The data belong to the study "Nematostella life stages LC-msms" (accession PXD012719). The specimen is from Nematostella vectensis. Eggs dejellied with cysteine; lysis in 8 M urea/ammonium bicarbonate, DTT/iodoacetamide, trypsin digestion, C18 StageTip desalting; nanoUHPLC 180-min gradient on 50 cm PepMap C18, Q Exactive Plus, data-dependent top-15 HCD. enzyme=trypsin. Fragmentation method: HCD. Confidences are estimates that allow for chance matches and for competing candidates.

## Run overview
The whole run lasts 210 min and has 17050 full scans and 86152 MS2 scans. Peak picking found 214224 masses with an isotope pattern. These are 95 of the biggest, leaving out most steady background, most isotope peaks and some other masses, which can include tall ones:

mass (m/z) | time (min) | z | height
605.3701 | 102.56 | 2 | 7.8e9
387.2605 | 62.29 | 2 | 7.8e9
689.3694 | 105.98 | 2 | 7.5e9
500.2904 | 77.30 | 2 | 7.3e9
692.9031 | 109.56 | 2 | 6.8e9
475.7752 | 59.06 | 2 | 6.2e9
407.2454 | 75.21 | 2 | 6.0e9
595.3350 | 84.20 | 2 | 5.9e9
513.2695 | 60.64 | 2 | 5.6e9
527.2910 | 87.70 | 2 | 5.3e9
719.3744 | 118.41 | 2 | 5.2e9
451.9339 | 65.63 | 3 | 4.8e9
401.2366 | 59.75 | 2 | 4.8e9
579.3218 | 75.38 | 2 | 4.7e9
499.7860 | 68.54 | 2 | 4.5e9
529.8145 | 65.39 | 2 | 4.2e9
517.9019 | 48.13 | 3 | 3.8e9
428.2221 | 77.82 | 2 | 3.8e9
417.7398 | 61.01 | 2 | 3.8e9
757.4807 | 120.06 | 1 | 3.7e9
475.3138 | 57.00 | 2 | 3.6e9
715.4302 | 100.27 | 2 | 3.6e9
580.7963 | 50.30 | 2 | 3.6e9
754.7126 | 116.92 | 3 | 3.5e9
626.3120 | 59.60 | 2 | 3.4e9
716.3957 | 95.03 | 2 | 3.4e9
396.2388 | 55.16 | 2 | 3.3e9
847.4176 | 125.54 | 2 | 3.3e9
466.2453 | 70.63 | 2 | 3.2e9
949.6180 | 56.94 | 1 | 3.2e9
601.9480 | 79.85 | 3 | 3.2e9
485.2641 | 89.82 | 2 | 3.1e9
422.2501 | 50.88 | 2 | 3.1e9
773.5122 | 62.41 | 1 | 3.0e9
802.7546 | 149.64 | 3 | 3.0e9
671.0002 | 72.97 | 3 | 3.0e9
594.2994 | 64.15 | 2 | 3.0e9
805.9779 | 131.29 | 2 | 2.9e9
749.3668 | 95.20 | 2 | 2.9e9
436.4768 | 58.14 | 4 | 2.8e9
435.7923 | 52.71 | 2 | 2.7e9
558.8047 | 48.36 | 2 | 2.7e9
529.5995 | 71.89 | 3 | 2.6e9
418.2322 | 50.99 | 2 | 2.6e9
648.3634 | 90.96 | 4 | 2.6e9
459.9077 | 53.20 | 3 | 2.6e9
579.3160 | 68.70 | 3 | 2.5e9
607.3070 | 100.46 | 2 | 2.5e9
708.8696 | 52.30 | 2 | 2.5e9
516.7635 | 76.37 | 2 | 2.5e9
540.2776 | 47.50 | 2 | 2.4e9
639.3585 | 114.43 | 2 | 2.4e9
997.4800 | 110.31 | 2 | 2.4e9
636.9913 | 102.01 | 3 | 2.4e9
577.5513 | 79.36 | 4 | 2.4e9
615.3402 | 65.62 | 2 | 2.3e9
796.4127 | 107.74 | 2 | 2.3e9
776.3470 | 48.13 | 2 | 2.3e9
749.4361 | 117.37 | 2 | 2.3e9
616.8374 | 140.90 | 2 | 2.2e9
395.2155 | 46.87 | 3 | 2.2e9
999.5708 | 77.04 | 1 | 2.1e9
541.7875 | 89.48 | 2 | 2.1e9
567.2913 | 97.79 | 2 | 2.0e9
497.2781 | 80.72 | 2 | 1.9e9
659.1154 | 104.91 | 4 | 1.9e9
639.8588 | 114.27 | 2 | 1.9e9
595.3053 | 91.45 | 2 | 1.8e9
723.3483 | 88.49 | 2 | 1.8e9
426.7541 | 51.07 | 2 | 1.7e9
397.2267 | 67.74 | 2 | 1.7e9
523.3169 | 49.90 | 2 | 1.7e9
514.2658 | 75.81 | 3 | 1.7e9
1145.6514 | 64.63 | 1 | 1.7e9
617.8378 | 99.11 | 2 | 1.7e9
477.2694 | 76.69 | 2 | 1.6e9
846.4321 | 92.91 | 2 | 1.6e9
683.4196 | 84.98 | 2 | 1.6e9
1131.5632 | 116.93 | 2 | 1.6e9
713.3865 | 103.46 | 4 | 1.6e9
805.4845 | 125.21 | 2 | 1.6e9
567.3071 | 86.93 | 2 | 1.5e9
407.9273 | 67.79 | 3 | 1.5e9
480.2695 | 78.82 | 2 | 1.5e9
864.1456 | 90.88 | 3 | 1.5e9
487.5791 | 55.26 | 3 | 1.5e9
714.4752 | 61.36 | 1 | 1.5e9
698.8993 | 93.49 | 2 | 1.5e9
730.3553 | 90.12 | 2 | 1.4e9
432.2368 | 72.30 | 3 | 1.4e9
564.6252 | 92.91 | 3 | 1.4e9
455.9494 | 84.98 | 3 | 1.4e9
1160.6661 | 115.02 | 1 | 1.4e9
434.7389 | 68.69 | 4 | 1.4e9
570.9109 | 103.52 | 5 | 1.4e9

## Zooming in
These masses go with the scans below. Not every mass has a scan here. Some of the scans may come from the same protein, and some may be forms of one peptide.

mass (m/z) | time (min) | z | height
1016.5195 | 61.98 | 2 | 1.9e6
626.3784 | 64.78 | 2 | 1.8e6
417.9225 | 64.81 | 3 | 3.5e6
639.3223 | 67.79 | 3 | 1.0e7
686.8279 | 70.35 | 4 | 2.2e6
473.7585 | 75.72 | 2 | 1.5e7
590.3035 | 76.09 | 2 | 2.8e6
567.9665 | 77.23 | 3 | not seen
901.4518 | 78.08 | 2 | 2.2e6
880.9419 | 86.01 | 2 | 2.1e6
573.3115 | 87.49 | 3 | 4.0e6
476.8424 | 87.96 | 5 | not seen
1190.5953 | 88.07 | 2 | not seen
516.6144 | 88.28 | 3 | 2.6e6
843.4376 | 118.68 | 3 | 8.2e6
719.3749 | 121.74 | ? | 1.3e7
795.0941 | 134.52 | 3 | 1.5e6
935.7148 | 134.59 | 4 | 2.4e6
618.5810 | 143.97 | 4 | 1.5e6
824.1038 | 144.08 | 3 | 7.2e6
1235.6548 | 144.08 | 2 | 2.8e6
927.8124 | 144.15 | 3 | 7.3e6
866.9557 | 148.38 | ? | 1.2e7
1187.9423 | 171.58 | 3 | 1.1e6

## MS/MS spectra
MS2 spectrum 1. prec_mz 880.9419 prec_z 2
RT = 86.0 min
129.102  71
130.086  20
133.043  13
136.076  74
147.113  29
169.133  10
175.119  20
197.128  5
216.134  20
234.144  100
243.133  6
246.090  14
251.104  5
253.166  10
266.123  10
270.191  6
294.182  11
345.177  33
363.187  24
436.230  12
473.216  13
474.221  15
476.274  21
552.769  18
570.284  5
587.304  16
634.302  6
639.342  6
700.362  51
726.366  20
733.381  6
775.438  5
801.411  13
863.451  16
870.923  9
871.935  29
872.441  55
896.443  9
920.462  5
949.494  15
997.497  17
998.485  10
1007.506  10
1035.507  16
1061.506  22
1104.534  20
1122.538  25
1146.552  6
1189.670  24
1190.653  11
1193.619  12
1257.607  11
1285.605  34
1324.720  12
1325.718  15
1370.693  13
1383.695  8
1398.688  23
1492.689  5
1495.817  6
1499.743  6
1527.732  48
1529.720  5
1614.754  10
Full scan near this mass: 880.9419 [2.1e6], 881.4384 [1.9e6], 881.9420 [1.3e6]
Peak identities:
- y2, 234.144
- imm. Y, 136.076
- y1-H2O, 129.102
- b8, 872.441
- b6, 700.362
- b13, 1527.732
- b11, 1285.605
- y3-H2O, 345.177
- y1, 147.113
- precursor-H2O(2+), 871.935
- b10, 1122.538
- y3, 363.187
- b12, 1398.688
- y9, 1061.506
- y4, 476.274
- b10-H2O, 1104.534
- y6, 726.366
- y1-NH3, 130.086
- y2-H2O, 216.134
- b10-H2O(2+), 552.769
- b9, 1035.507
- a12, 1370.693
- b7, 801.411
- a11, 1257.607
- b2-NH3, 253.166
- b14, 1614.754
- a13, 1499.743
- b11-H2O(2+), 634.302
- internal LE, 243.133
- b2, 270.191
- internal YS, 251.104
Peptide candidates:
* IRDSLDTAYSYLESK: high
From: V-type proton ATPase subunit C (NEMVEDRAFT_v1g160000, A7RL79)

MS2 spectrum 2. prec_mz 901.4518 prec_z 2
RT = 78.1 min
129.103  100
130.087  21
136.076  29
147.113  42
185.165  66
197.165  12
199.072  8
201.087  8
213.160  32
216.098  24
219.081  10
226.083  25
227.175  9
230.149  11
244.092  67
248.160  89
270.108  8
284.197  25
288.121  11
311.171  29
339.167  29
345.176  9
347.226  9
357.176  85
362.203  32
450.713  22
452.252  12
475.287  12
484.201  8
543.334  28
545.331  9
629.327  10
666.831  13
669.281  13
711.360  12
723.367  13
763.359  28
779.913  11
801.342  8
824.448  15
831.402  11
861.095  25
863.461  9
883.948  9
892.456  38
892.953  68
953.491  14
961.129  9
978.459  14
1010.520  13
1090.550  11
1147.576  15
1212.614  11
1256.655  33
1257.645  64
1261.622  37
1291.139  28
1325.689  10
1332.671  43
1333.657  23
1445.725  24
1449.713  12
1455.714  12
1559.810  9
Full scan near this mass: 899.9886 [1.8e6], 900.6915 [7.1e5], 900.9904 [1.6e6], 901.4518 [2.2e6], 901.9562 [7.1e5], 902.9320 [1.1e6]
Peak identities:
- y1-H2O, 129.103
- y2, 248.160
- b3, 357.176
- precursor-NH3(2+), 892.953
- b2, 244.092
- y12, 1332.671
- y1, 147.113
- precursor-H2O(2+), 892.456
- y11, 1261.622
- b3-H2O, 339.167
- imm. Y, 136.076
- b2-H2O, 226.083
- a2, 216.098
- y13, 1445.725
- y1-NH3, 130.087
- y10, 1147.576
- y7, 824.448
- b9, 978.459
- y8, 953.491
- y12(2+), 666.831
- y13(2+), 723.367
- y6, 711.360
- b4-H2O, 452.252
- y9, 1090.550
- y14(2+), 779.913
- y2-H2O, 230.149
- b8-H2O, 831.402
- y3, 347.226
- internal LL, 227.175
Peptide candidates:
* ENLLANGHELSNYVTK: fairly high
From: V-type proton ATPase subunit C (NEMVEDRAFT_v1g160000, A7RL79)

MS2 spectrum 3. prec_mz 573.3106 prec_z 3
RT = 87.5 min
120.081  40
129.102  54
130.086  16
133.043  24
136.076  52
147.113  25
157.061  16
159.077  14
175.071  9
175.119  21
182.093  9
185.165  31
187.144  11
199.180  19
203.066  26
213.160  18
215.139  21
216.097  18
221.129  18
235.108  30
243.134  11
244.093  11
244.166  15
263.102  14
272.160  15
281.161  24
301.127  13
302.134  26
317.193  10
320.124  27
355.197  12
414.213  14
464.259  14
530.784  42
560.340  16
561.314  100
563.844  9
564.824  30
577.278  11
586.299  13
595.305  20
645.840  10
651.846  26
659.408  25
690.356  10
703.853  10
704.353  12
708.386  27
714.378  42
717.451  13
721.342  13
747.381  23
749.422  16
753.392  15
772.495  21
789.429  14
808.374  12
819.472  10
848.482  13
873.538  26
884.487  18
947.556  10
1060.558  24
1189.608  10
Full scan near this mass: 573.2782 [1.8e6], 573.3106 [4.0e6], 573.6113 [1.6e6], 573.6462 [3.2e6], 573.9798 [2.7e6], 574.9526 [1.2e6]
Peak identities:
- y1-H2O, 129.102
- y9(2+), 530.784
- imm. F, 120.081
- y12(2+), 708.386
- b3, 302.134
- b2, 203.066
- y11(2+), 651.846
- y1, 147.113
- y9, 1060.558
- y10(2+), 595.305
- y1-NH3, 130.086
- y10-H2O(2+), 586.299
- y10, 1189.608
- a2, 175.071
Peptide candidates:
* SDVLIEPFRPGVMEK with an M+1 precursor: medium
From: Alpha-methylacyl-CoA racemase (NEMVEDRAFT_v1g116127, A7SF73), if the peptide is right

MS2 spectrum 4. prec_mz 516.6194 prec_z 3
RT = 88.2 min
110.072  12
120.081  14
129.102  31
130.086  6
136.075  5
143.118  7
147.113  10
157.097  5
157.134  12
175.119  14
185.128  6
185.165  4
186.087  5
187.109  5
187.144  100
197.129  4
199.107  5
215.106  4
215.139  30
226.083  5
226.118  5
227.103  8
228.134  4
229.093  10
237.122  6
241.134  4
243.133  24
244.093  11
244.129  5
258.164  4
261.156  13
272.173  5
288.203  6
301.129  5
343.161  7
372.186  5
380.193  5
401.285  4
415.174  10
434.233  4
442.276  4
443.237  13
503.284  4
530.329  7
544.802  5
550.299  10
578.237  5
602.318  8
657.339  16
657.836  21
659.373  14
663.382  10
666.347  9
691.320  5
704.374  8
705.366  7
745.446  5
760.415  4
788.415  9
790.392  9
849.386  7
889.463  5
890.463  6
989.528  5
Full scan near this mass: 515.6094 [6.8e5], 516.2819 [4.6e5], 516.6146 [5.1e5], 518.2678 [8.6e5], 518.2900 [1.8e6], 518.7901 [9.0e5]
Peak identities:
- a2, 215.139
- b2, 243.133
- y5, 659.373
- y1, 175.119
- y7(2+), 443.237
- imm. H, 110.072
- b5, 550.299
- b6, 663.382
- y6, 788.415
- y4, 530.329
- y2, 288.203
- b3, 380.193
- y7-H2O(2+), 434.233
- y3, 401.285
Peptide candidates:
* LEHLGIPEEELLR: high
From: Protein Dr1 (NEMVEDRAFT_v1g241356, A7RXF9)

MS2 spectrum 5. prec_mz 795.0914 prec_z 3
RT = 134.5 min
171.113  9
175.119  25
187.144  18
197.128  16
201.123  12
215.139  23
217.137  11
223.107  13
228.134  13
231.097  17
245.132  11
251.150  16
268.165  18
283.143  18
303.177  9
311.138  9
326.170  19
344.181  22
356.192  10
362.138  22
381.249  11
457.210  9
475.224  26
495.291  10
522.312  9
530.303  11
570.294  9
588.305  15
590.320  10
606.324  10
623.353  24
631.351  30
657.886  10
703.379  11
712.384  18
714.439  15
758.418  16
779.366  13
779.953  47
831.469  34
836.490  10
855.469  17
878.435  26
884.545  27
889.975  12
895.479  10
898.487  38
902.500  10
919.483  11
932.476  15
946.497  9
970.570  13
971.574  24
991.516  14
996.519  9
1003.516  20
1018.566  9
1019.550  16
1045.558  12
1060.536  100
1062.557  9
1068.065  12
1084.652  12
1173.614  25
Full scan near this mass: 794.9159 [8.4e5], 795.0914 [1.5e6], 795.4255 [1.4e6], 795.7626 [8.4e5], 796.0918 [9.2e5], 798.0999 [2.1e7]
Peak identities:
- y10, 1060.536
- y17(2+), 898.487
- y7, 831.469
- y5, 631.351
- b4, 475.224
- y11, 1173.614
- y1, 175.119
- internal PGILNQ, 623.353
- b2, 215.139
- internal TEM, 362.138
- b3, 344.181
- y9, 1003.516
- b3-H2O, 326.170
- internal LPG, 268.165
- a2, 187.144
- internal TE, 231.097
- b8, 855.469
- b2-H2O, 197.128
- b5, 588.305
- internal LN, 228.134
- y17-NH3(2+), 889.975
- internal SL, 201.123
- internal ML-CO, 217.137
- internal LPGI, 381.249
- y4, 530.303
- internal ML, 245.132
- internal PGILN, 495.291
- internal LNQ, 356.192
- internal GI, 171.113
- y8, 946.497
- b4-H2O, 457.210
- b5-H2O, 570.294
- y2, 303.177
Peptide candidates:
* ITEMLPGILNQLGGDSLTNLQR: high
From: Transcription factor BTF3 (NEMVEDRAFT_v1g202084, A7RTW0)

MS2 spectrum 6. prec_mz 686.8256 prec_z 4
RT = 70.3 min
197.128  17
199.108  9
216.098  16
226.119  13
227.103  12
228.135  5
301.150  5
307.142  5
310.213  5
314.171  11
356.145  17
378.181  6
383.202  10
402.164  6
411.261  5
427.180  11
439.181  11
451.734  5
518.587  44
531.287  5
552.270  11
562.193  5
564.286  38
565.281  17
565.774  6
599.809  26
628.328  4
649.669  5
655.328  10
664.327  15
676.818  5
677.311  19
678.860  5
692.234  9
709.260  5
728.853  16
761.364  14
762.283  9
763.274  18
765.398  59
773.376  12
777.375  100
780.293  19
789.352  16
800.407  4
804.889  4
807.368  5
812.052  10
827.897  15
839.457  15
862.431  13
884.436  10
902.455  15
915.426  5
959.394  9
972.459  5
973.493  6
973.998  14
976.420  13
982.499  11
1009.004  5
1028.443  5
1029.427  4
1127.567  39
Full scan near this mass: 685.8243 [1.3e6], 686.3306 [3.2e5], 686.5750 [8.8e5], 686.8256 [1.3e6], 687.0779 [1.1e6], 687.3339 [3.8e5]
Peak identities:
- y13(2+), 777.375
- y6, 765.398
- y13(3+), 518.587
- y9, 1127.567
- y9(2+), 564.286
- y10(2+), 599.809
- b7, 780.293
- b7-NH3, 763.274
- internal PV, 197.128
- internal PEE, 356.145
- b2, 216.098
- y12(2+), 728.853
- y14(2+), 827.897
- y7, 902.455
- y11(2+), 664.327
- y17-NH3(2+), 973.998
- b9, 976.420
- internal PQ, 226.119
- internal PE, 227.103
- y14(3+), 552.270
- internal PEEA, 427.180
- y17(2+), 982.499
- y15(2+), 884.436
- y17(3+), 655.328
- y6(2+), 383.202
- internal TP, 199.108
- b7-H2O, 762.283
- b6-NH3, 692.234
- b9-NH3, 959.394
- y17-H2O(2+), 973.493
- b4, 402.164
- internal NI, 228.135
- internal PVL, 310.213
- internal PVLT, 411.261
- y7(2+), 451.734
- y4, 531.287
- y18-H2O(2+), 1009.004
- b5, 562.193
- b6, 709.260
Peptide candidates:
* NTDAC[Carbamidomethyl]FAPVLTPEEAPQHPHNIER with an M+1 precursor: high
From: Alpha-methylacyl-CoA racemase (NEMVEDRAFT_v1g116127, A7SF73)

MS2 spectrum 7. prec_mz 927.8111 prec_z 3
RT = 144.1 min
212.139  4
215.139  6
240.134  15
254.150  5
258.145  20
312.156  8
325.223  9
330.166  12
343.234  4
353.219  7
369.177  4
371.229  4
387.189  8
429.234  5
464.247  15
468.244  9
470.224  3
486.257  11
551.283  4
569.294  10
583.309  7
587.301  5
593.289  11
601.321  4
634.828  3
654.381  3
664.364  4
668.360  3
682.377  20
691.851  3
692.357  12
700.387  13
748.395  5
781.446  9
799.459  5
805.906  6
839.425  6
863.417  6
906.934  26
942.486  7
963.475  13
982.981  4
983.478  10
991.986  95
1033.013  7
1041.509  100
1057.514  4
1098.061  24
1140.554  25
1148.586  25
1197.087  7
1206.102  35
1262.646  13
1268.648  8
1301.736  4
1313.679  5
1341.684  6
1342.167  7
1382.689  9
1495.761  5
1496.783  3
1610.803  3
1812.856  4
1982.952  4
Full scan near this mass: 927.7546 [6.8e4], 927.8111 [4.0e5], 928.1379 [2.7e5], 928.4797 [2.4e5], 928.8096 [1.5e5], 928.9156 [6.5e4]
Peak identities:
- y18(2+), 991.986
- y22(2+), 1206.102
- y16(2+), 906.934
- y10, 1140.554
- y21(2+), 1148.586
- y20(2+), 1098.061
- b3, 258.145
- b7-H2O, 682.377
- b3-H2O, 240.134
- y4, 464.247
- y17(2+), 963.475
- y23(2+), 1262.646
- b7, 700.387
- y6, 692.357
- internal TLD, 330.166
- b5, 486.257
- y5, 593.289
- y18-NH3(2+), 983.478
- b6-H2O, 569.294
- y12, 1382.689
- b8-H2O, 781.446
- b5-H2O, 468.244
- internal GTLD, 387.189
- y11, 1268.648
- internal TLD-H2O, 312.156
- y22-H2O(2+), 1197.087
- b4-H2O, 353.219
- y19-NH3(2+), 1033.013
- y15(2+), 863.417
- y25(2+), 1341.684
- y7, 839.425
- internal TL, 215.139
- y14(2+), 805.906
- b8, 799.459
- internal DTLV, 429.234
- b6, 587.301
- y13(2+), 748.395
- y16, 1812.856
- a4, 343.234
- y18, 1982.952
- y18-H2O(2+), 982.981
- b4, 371.229
- y12(2+), 691.851
- y14, 1610.803
- y11(2+), 634.828
Peptide candidates:
* VGTLDTLVGLSDDLNKVDSFVESTTR: high
From: V-type proton ATPase subunit C (NEMVEDRAFT_v1g160000, A7RL79)

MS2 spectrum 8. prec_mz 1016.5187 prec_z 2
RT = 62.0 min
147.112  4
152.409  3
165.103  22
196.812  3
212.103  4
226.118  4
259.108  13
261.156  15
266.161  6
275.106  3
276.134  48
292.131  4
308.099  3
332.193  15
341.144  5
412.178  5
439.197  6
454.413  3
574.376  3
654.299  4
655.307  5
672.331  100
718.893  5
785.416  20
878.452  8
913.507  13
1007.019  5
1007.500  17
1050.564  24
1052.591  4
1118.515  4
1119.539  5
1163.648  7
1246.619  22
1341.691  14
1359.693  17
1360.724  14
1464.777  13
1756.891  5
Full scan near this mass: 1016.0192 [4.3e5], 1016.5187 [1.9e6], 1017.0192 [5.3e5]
Peak identities: no assignments
Peptide candidates: no confident match

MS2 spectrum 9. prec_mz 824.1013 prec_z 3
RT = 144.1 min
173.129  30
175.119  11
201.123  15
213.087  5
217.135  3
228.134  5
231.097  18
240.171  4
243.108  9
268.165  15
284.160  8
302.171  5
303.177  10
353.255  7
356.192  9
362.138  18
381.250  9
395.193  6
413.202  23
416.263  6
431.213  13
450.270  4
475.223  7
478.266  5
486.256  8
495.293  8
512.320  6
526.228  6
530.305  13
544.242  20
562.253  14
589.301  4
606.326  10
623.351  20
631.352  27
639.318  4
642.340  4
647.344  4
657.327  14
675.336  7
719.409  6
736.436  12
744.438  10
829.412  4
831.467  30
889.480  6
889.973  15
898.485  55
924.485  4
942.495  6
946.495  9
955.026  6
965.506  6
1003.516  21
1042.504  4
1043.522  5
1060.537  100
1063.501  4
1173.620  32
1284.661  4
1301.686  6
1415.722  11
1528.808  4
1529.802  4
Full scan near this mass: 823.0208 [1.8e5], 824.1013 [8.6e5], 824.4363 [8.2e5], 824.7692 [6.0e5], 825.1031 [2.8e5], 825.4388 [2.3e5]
Against scan 5, this peptide measures about 87.03 Da heavier. The peaks in common include scan 5's y4, y5, y7, y8, y9, y10, y11 and y17(2+). Shifted by that mass: that scan's b2 to 302.171 (b3 here), b3 to 431.213 (b4 here), b4 to 562.253 (b5 here), b5 to 675.336 (b6 here), b8 to 942.495 (b9 here).
Peak identities:
- y10, 1060.537
- y17(2+), 898.485
- y11, 1173.620
- y7, 831.467
- a2, 173.129
- y5, 631.352
- b4-H2O, 413.202
- y9, 1003.516
- internal PGILNQ, 623.351
- b5-H2O, 544.242
- internal TE, 231.097
- internal TEM, 362.138
- internal LPG, 268.165
- b2, 201.123
- y17-NH3(2+), 889.973
- b6-H2O, 657.327
- b5, 562.253
- y4, 530.305
- b4, 431.213
- y1, 175.119
- y13, 1415.722
- y6, 744.438
- y2, 303.177
- internal LPGI, 381.250
- internal NQ, 243.108
- internal LNQ, 356.192
- y8, 946.495
- b3-H2O, 284.160
- internal PGILN, 495.293
- b6, 675.336
- internal ITEM, 475.223
- y3, 416.263
- y17-H2O(2+), 889.480
- y18(2+), 955.026
- b9, 942.495
- y12, 1301.686
- b3, 302.171
- internal TE-H2O, 213.087
- internal LN, 228.134
- y14 M+1, 1529.802
- y12-NH3, 1284.661
- y14, 1528.808
- b8, 829.412
- a6, 647.344
- y12-H2O(2+), 642.340
- b9-H2O, 924.485
Peptide candidates:
* SITEMLPGILNQLGGDSLTNLQR: high
From: Transcription factor BTF3 (NEMVEDRAFT_v1g202084, A7RTW0)

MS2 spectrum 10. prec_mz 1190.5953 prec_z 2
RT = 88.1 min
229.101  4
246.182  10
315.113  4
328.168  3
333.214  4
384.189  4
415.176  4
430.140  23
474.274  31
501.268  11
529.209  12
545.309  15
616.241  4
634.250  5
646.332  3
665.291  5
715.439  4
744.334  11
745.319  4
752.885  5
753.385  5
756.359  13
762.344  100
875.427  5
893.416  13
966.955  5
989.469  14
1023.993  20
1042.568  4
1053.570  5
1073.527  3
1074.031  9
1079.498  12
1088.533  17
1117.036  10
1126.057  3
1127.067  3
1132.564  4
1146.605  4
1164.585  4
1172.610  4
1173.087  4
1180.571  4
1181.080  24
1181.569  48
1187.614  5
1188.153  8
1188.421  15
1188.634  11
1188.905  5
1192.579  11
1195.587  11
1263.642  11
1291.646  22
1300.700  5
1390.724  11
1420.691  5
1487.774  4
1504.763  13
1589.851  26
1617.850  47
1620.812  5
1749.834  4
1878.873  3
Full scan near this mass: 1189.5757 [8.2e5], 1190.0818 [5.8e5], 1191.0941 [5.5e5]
Peak identities:
- y7, 762.344
- precursor-NH3(2+), 1181.569
- b12, 1617.850
- a12, 1589.851
- precursor-H2O(2+), 1181.080
- internal PGC[Carbamidomethyl]D, 430.140
- b9, 1291.646
- b16(2+), 1023.993
- y10, 1088.533
- y9, 989.469
- b11, 1504.763
- b5, 756.359
- b6, 893.416
- internal PGC[Carbamidomethyl]DV, 529.209
- b7, 1079.498
- b8, 1192.579
- b10, 1390.724
- y7-H2O, 744.334
- b18(2+), 1117.036
- b17(2+) M+1, 1074.031
- y12, 1300.700
- y8, 875.427
- y6, 665.291
- b11(2+) M+1, 753.385
- y11, 1187.614
- b11(2+), 752.885
- y3, 333.214
- internal PGC[Carbamidomethyl]DVS, 616.241
- internal PGC[Carbamidomethyl], 315.113
- y7-NH3, 745.319
- a8, 1164.585
- b9(2+), 646.332
- b17(2+), 1073.527
Peptide candidates:
* FREWHHWLVVNIPGC[Carbamidomethyl]DVSK with an M+1 precursor: high
From: Phosphatidylethanolamine-binding protein 1 (NEMVEDRAFT_v1g127212, A7SQ87)

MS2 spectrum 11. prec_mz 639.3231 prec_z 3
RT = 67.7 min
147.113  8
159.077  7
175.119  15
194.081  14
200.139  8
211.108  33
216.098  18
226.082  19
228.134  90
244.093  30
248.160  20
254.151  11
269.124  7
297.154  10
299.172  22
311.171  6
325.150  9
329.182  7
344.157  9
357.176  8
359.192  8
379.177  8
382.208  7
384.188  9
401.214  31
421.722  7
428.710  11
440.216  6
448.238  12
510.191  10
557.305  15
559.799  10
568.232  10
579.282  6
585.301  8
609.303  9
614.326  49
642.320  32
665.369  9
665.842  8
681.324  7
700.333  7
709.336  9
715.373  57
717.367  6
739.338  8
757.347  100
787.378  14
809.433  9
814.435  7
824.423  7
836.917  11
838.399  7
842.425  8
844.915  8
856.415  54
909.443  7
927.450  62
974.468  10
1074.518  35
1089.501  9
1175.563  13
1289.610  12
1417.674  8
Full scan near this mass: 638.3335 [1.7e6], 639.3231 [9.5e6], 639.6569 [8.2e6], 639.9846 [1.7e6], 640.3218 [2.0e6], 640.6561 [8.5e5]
Peak identities:
- y7, 757.347
- b2, 228.134
- y9, 927.450
- y8, 856.415
- y10, 1074.518
- b2-NH3, 211.108
- y6, 642.320
- b3, 299.172
- y2, 248.160
- internal NT, 216.098
- y11, 1175.563
- y12, 1289.610
- y4, 448.238
- y8(2+), 428.710
- y14(2+), 709.336
- internal GANT, 344.157
- y1, 147.113
- y7(2+), 379.177
- y7-H2O, 739.338
- y17(2+), 844.915
- a2, 200.139
- y5, 585.301
- y14, 1417.674
- y3-H2O, 359.192
- internal ASLG, 329.182
- y8-H2O, 838.399
- y14-H2O(2+), 700.333
- internal AS, 159.077
- y9-H2O, 909.443
- b9-H2O, 824.423
- y11-H2O(2+), 579.282
Peptide candidates:
* VQASLGANTFAVN[Deamidated]GHAETK: high
From: Transcription factor BTF3 (NEMVEDRAFT_v1g202084, A7RTW0)

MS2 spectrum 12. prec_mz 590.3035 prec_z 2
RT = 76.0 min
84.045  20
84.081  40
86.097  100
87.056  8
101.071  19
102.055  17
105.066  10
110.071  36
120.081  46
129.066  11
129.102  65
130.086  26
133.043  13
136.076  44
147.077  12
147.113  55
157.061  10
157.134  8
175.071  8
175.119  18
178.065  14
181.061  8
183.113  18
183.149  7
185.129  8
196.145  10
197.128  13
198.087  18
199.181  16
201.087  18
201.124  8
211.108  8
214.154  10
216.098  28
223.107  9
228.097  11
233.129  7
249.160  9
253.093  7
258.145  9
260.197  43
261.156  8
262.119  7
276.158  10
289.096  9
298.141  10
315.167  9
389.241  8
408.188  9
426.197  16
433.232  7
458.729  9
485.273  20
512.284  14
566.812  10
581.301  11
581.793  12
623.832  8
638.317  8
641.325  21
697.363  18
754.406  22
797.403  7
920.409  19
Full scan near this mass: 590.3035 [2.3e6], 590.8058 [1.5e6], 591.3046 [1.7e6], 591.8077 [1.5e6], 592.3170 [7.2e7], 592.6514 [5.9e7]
Peak identities:
- imm. L/I, 86.097
- y1-H2O, 129.102
- y1, 147.113
- y2, 260.197
- imm. K-NH3, 84.081
- imm. H, 110.071
- y1-NH3, 130.086
- y6, 754.406
- y5, 641.325
- a1, 84.045
- b8, 920.409
- imm. Q, 101.071
- a2, 183.113
- imm. E, 102.055
- b4, 426.197
- y4, 512.284
- precursor-NH3(2+), 581.793
- precursor-H2O(2+), 581.301
- b3, 298.141
- b4-H2O, 408.188
- internal VSQ, 315.167
- b2, 211.108
Peptide candidates:
* [Gln->pyro-Glu]-QVSQIEHDLK: high
From: V-type proton ATPase subunit C (NEMVEDRAFT_v1g160000, A7RL79)

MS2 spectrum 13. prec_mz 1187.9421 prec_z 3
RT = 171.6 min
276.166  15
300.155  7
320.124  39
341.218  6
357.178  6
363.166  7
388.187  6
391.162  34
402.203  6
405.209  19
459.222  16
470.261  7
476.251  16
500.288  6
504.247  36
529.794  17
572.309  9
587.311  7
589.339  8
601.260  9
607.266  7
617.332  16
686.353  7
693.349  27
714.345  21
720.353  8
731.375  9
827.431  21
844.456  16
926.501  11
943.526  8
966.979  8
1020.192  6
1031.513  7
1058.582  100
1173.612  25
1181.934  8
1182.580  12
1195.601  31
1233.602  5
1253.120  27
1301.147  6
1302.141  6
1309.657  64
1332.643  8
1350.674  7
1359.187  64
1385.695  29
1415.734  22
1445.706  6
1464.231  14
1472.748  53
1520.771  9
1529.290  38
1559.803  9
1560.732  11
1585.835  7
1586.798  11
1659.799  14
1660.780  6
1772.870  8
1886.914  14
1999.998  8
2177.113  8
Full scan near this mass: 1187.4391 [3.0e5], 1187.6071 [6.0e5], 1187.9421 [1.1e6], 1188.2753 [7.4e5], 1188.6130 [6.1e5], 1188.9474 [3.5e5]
Peak identities:
- y9, 1058.582
- y22(2+), 1309.657
- y23(2+), 1359.187
- y25(2+), 1472.748
- b3, 320.124
- y26(2+), 1529.290
- b5, 504.247
- b4, 391.162
- y20(2+), 1195.601
- y12, 1385.695
- y21(2+), 1253.120
- y12(2+), 693.349
- y10, 1173.612
- y24(2+), 1415.734
- b7-NH3, 714.345
- b8-NH3, 827.431
- y3, 405.209
- y9(2+), 529.794
- b6, 617.332
- a5, 476.251
- b8, 844.456
- y2, 276.166
- y25-NH3(2+), 1464.231
- b9-NH3, 926.501
- b7, 731.375
- y26-NH3(2+), 1520.771
- y6, 720.353
- a6, 589.339
- y16(2+), 966.979
- precursor-NH3(3+), 1181.934
- b9, 943.526
- internal DAL, 300.155
- y10(2+), 587.311
- y23-NH3(2+), 1350.674
- y17(2+), 1031.513
- a4, 363.166
- y27(2+), 1585.835
- y5, 607.266
- y22-NH3(2+), 1301.147
- internal LLN, 341.218
- y3-NH3, 388.187
Peptide candidates:
* GFDALLNLVLDNTIEYLRDPDDPLKLSDETR with an M+1 precursor: high
From: U6 snRNA-associated Sm-like protein LSm7 (NEMVEDRAFT_v1g243034, A7S5M5)

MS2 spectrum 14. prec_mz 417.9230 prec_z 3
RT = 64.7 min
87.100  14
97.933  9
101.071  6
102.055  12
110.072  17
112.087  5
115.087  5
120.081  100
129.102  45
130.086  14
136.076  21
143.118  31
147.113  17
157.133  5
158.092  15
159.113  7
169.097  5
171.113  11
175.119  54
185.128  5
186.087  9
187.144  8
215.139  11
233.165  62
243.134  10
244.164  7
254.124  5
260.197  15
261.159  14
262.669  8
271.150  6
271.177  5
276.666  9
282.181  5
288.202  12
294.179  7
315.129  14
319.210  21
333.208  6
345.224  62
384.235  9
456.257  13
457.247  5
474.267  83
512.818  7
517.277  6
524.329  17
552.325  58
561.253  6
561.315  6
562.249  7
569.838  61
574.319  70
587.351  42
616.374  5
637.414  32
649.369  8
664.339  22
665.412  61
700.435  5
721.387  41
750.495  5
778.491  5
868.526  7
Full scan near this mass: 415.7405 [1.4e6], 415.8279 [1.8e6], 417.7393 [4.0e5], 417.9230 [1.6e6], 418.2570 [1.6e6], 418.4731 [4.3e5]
Peak identities:
- y4, 474.267
- y3, 345.224
- b6, 665.412
- y10(2+), 569.838
- b5, 552.325
- y1, 175.119
- y5, 587.351
- a6, 637.414
- internal GL-CO, 143.118
- a5, 524.329
- y1-NH3, 158.092
- y4-H2O, 456.257
- y2, 288.202
- imm. E, 102.055
- internal GL, 171.113
- internal IE-CO, 215.139
- internal IE, 243.134
- b3, 384.235
- b5(2+), 276.666
- y9(2+), 512.818
- y5(2+), 294.179
- y8, 868.526
- internal NR, 271.150
- b6(2+), 333.208
- internal PA, 169.097
- internal AI, 185.128
- a7, 750.495
- imm. R-NH3, 112.087
- b7, 778.491
- y2-NH3, 271.177
- y6, 700.435
- internal AI-CO, 157.133
- internal PAI, 282.181
Peptide candidates:
* INRPAIIEGLR: high
From: Geranylgeranyl transferase type-1 subunit beta (NEMVEDRAFT_v1g175257, A7SXB0)

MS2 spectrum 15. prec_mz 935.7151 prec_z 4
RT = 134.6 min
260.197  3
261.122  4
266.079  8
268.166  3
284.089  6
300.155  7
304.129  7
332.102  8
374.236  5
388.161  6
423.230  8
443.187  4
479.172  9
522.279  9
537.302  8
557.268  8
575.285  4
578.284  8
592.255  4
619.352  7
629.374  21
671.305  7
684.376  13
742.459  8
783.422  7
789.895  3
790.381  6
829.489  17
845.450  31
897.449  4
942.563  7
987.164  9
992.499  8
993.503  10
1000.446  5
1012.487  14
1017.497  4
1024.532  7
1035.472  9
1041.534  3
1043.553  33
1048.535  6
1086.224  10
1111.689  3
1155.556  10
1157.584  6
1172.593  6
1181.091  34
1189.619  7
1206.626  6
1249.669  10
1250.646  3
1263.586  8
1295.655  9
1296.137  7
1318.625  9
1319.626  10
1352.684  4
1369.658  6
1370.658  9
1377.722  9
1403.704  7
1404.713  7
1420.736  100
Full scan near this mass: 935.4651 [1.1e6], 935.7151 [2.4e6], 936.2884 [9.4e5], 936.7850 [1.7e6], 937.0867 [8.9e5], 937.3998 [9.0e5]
Peak identities:
- y19(2+), 1181.091
- y8, 1043.553
- y5, 684.376
- b10, 1035.472
- y8(2+), 522.279
- b12, 1263.586
- y4, 537.302
- b3-H2O, 304.129
- internal AID, 300.155
- y9, 1206.626
- y19-NH3(2+), 1172.593
- y3, 374.236
- b6-H2O, 575.285
- internal NEQA, 443.187
- internal IPG, 268.166
- y2, 260.197
Peptide candidates:
* SFSATVNEQAIDIPGLMISHQQYYPYVFYNIK with an M+3 precursor: fairly high
From: V-type proton ATPase subunit C (NEMVEDRAFT_v1g160000, A7RL79)

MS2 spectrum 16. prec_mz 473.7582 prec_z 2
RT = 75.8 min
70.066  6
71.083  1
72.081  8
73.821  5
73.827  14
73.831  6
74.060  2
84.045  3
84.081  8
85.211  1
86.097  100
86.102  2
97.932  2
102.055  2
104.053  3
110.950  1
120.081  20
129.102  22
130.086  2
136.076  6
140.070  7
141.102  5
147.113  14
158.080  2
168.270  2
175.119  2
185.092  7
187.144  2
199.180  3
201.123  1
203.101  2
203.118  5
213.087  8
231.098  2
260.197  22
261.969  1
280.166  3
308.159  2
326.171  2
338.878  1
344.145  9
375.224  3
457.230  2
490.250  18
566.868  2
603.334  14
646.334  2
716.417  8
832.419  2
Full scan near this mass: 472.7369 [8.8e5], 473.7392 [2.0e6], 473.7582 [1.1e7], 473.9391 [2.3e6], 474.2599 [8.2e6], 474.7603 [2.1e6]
Peak identities: no assignments
Peptide candidates: unassigned

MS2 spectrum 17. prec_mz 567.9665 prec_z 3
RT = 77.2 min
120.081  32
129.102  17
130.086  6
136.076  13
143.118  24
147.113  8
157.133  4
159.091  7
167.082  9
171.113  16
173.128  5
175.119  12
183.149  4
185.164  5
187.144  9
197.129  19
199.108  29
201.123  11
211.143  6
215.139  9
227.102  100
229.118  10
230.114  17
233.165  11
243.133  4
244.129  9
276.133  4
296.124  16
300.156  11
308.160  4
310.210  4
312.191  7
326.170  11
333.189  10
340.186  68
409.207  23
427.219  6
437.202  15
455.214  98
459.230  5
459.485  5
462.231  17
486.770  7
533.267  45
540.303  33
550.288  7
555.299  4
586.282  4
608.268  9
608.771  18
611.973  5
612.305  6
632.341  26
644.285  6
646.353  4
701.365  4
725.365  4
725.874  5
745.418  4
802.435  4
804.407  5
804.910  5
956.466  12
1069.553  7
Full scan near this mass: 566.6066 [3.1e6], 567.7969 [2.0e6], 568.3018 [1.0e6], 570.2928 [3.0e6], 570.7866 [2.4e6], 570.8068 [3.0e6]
Peak identities:
- y5, 533.267
- y6, 632.341
- y4, 462.231
- b10, 956.466
- y1, 175.119
- b3, 300.156
- y3, 333.189
- b11, 1069.553
- y7, 745.418
- y6-NH3(2+), 308.160
- y8, 802.435
- y14(2+), 701.365
Peptide candidates:
* ADLADKGDLGLVAEASR with an M+1 precursor: high
From: DNA ligase (NEMVEDRAFT_v1g188209, A7SCK7)

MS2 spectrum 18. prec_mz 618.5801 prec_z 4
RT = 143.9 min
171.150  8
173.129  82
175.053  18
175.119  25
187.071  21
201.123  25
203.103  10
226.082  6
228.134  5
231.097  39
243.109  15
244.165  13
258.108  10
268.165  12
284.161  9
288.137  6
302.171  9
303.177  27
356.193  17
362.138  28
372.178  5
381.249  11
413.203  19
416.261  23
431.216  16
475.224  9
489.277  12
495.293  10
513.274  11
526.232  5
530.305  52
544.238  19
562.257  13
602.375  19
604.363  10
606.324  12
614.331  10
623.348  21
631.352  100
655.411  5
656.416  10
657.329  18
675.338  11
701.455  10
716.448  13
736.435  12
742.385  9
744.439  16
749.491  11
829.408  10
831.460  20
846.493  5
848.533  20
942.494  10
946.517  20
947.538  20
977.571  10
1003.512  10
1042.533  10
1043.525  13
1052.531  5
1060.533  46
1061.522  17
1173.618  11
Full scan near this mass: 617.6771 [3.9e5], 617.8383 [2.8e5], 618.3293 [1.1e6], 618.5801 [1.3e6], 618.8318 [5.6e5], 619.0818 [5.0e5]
Peak identities:
- y5, 631.352
- a2, 173.129
- y4, 530.305
- y10, 1060.533
- internal TE, 231.097
- internal TEM, 362.138
- y2, 303.177
- y1, 175.119
- b2, 201.123
- y3, 416.261
- internal PGILNQ, 623.348
- y18-NH3(2+), 946.517
- y7, 831.460
- b5-H2O, 544.238
- b4-H2O, 413.203
- b6-H2O, 657.329
- internal LNQ, 356.193
- b4, 431.216
- y6, 744.439
- internal NQ, 243.109
- y10-NH3, 1043.525
- b5, 562.257
- internal LPG, 268.165
- b6, 675.338
- y11, 1173.618
- y4-NH3, 513.274
- internal LPGI, 381.249
- y9, 1003.512
- internal TE-CO, 203.103
- y10-H2O, 1042.533
- y5-NH3, 614.331
- b9, 942.494
- b8, 829.408
- internal PGILN, 495.293
- b3, 302.171
- internal ITEM, 475.224
- b3-H2O, 284.161
- internal LN, 228.134
Peptide candidates:
* SITEMLPGILNQLGGDSLTNLQR with an M+1 precursor: high
From: Transcription factor BTF3 (NEMVEDRAFT_v1g202084, A7RTW0)

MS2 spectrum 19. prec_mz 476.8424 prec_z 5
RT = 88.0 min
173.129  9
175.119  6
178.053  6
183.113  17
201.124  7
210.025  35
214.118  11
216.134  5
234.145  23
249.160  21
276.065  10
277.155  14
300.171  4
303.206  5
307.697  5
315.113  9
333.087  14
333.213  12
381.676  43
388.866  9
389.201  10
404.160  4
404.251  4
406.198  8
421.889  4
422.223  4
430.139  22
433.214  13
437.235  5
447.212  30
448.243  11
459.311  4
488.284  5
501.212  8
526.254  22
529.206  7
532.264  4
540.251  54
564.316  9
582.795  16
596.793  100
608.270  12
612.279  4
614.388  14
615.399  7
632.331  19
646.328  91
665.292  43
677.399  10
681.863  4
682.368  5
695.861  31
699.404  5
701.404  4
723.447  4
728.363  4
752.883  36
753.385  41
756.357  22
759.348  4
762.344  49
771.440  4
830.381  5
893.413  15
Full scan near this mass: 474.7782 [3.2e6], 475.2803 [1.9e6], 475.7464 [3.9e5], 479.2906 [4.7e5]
Peak identities:
- b8(2+), 596.793
- b9(2+), 646.328
- b7(2+), 540.251
- y7, 762.344
- y7(2+), 381.676
- y6, 665.292
- b11(2+) M+1, 753.385
- b11(2+), 752.883
- b10(2+), 695.861
- b6(2+), 447.212
- y2, 234.145
- b5, 756.357
- internal PGC[Carbamidomethyl]D, 430.139
- b6, 893.413
- internal GC[Carbamidomethyl]D, 333.087
- y3, 333.213
- y5, 608.270
- y4, 448.243
- internal VN, 214.118
- internal C[Carbamidomethyl]D, 276.065
- internal PGC[Carbamidomethyl], 315.113
- internal PGC[Carbamidomethyl]DV, 529.206
- y2-H2O, 216.134
- internal WL, 300.171
- a5, 728.363
Peptide candidates:
* FREWHHWLVVNIPGC[Carbamidomethyl]DVSK with an M+1 precursor: high
From: Phosphatidylethanolamine-binding protein 1 (NEMVEDRAFT_v1g127212, A7SQ87)

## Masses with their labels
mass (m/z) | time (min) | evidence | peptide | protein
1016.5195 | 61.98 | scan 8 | unlabelled | -
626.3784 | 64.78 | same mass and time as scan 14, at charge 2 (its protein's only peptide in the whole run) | INRPAIIEGLR | Geranylgeranyl transferase type-1 subunit beta (A7SXB0) (rests on one peptide)
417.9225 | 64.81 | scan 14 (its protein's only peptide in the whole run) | INRPAIIEGLR | Geranylgeranyl transferase type-1 subunit beta (A7SXB0) (rests on one peptide)
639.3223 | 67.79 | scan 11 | VQASLGANTFAVN[Deamidated]GHAETK | Transcription factor BTF3 (A7RTW0)
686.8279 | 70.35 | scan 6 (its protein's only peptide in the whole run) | NTDAC[Carbamidomethyl]FAPVLTPEEAPQHPHNIER with an M+1 precursor | Alpha-methylacyl-CoA racemase (A7SF73) (rests on one peptide)
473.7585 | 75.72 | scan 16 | unlabelled | -
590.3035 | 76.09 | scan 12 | [Gln->pyro-Glu]-QVSQIEHDLK | V-type proton ATPase subunit C (A7RL79)
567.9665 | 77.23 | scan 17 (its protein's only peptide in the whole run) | ADLADKGDLGLVAEASR with an M+1 precursor | DNA ligase (A7SCK7) (rests on one peptide)
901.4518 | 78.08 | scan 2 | ENLLANGHELSNYVTK | V-type proton ATPase subunit C (A7RL79)
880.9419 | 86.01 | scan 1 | IRDSLDTAYSYLESK | V-type proton ATPase subunit C (A7RL79)
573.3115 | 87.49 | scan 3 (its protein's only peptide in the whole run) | SDVLIEPFRPGVMEK with an M+1 precursor (uncertain) | Alpha-methylacyl-CoA racemase (A7SF73), if the peptide is right (rests on one peptide)
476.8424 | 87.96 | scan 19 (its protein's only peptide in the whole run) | FREWHHWLVVNIPGC[Carbamidomethyl]DVSK with an M+1 precursor | Phosphatidylethanolamine-binding protein 1 (A7SQ87) (rests on one peptide)
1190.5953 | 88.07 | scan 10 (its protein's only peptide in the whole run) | FREWHHWLVVNIPGC[Carbamidomethyl]DVSK with an M+1 precursor | Phosphatidylethanolamine-binding protein 1 (A7SQ87) (rests on one peptide)
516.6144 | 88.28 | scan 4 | LEHLGIPEEELLR | Protein Dr1 (A7RXF9)
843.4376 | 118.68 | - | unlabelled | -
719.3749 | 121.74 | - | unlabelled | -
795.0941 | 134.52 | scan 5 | ITEMLPGILNQLGGDSLTNLQR | Transcription factor BTF3 (A7RTW0)
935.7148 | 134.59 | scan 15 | SFSATVNEQAIDIPGLMISHQQYYPYVFYNIK with an M+3 precursor | V-type proton ATPase subunit C (A7RL79)
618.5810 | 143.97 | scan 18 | SITEMLPGILNQLGGDSLTNLQR with an M+1 precursor | Transcription factor BTF3 (A7RTW0)
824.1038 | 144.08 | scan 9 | SITEMLPGILNQLGGDSLTNLQR | Transcription factor BTF3 (A7RTW0)
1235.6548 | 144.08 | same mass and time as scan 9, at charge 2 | SITEMLPGILNQLGGDSLTNLQR | Transcription factor BTF3 (A7RTW0)
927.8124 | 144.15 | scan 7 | VGTLDTLVGLSDDLNKVDSFVESTTR | V-type proton ATPase subunit C (A7RL79)
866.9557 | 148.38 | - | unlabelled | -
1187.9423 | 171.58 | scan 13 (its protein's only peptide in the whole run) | GFDALLNLVLDNTIEYLRDPDDPLKLSDETR with an M+1 precursor | U6 snRNA-associated Sm-like protein LSm7 (A7S5M5) (rests on one peptide)

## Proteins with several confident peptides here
- Scans 1, 2, 7, 12 and 15: 5 peptides of V-type proton ATPase subunit C (NEMVEDRAFT_v1g160000, A7RL79). These scans cover residues 42-67, 86-101, 125-134 and 329-375 of its 381 residues.
- Scans 5, 9, 11 and 18: 3 peptides of Transcription factor BTF3 (NEMVEDRAFT_v1g202084, A7RTW0). These scans cover residues 74-115 of its 165 residues.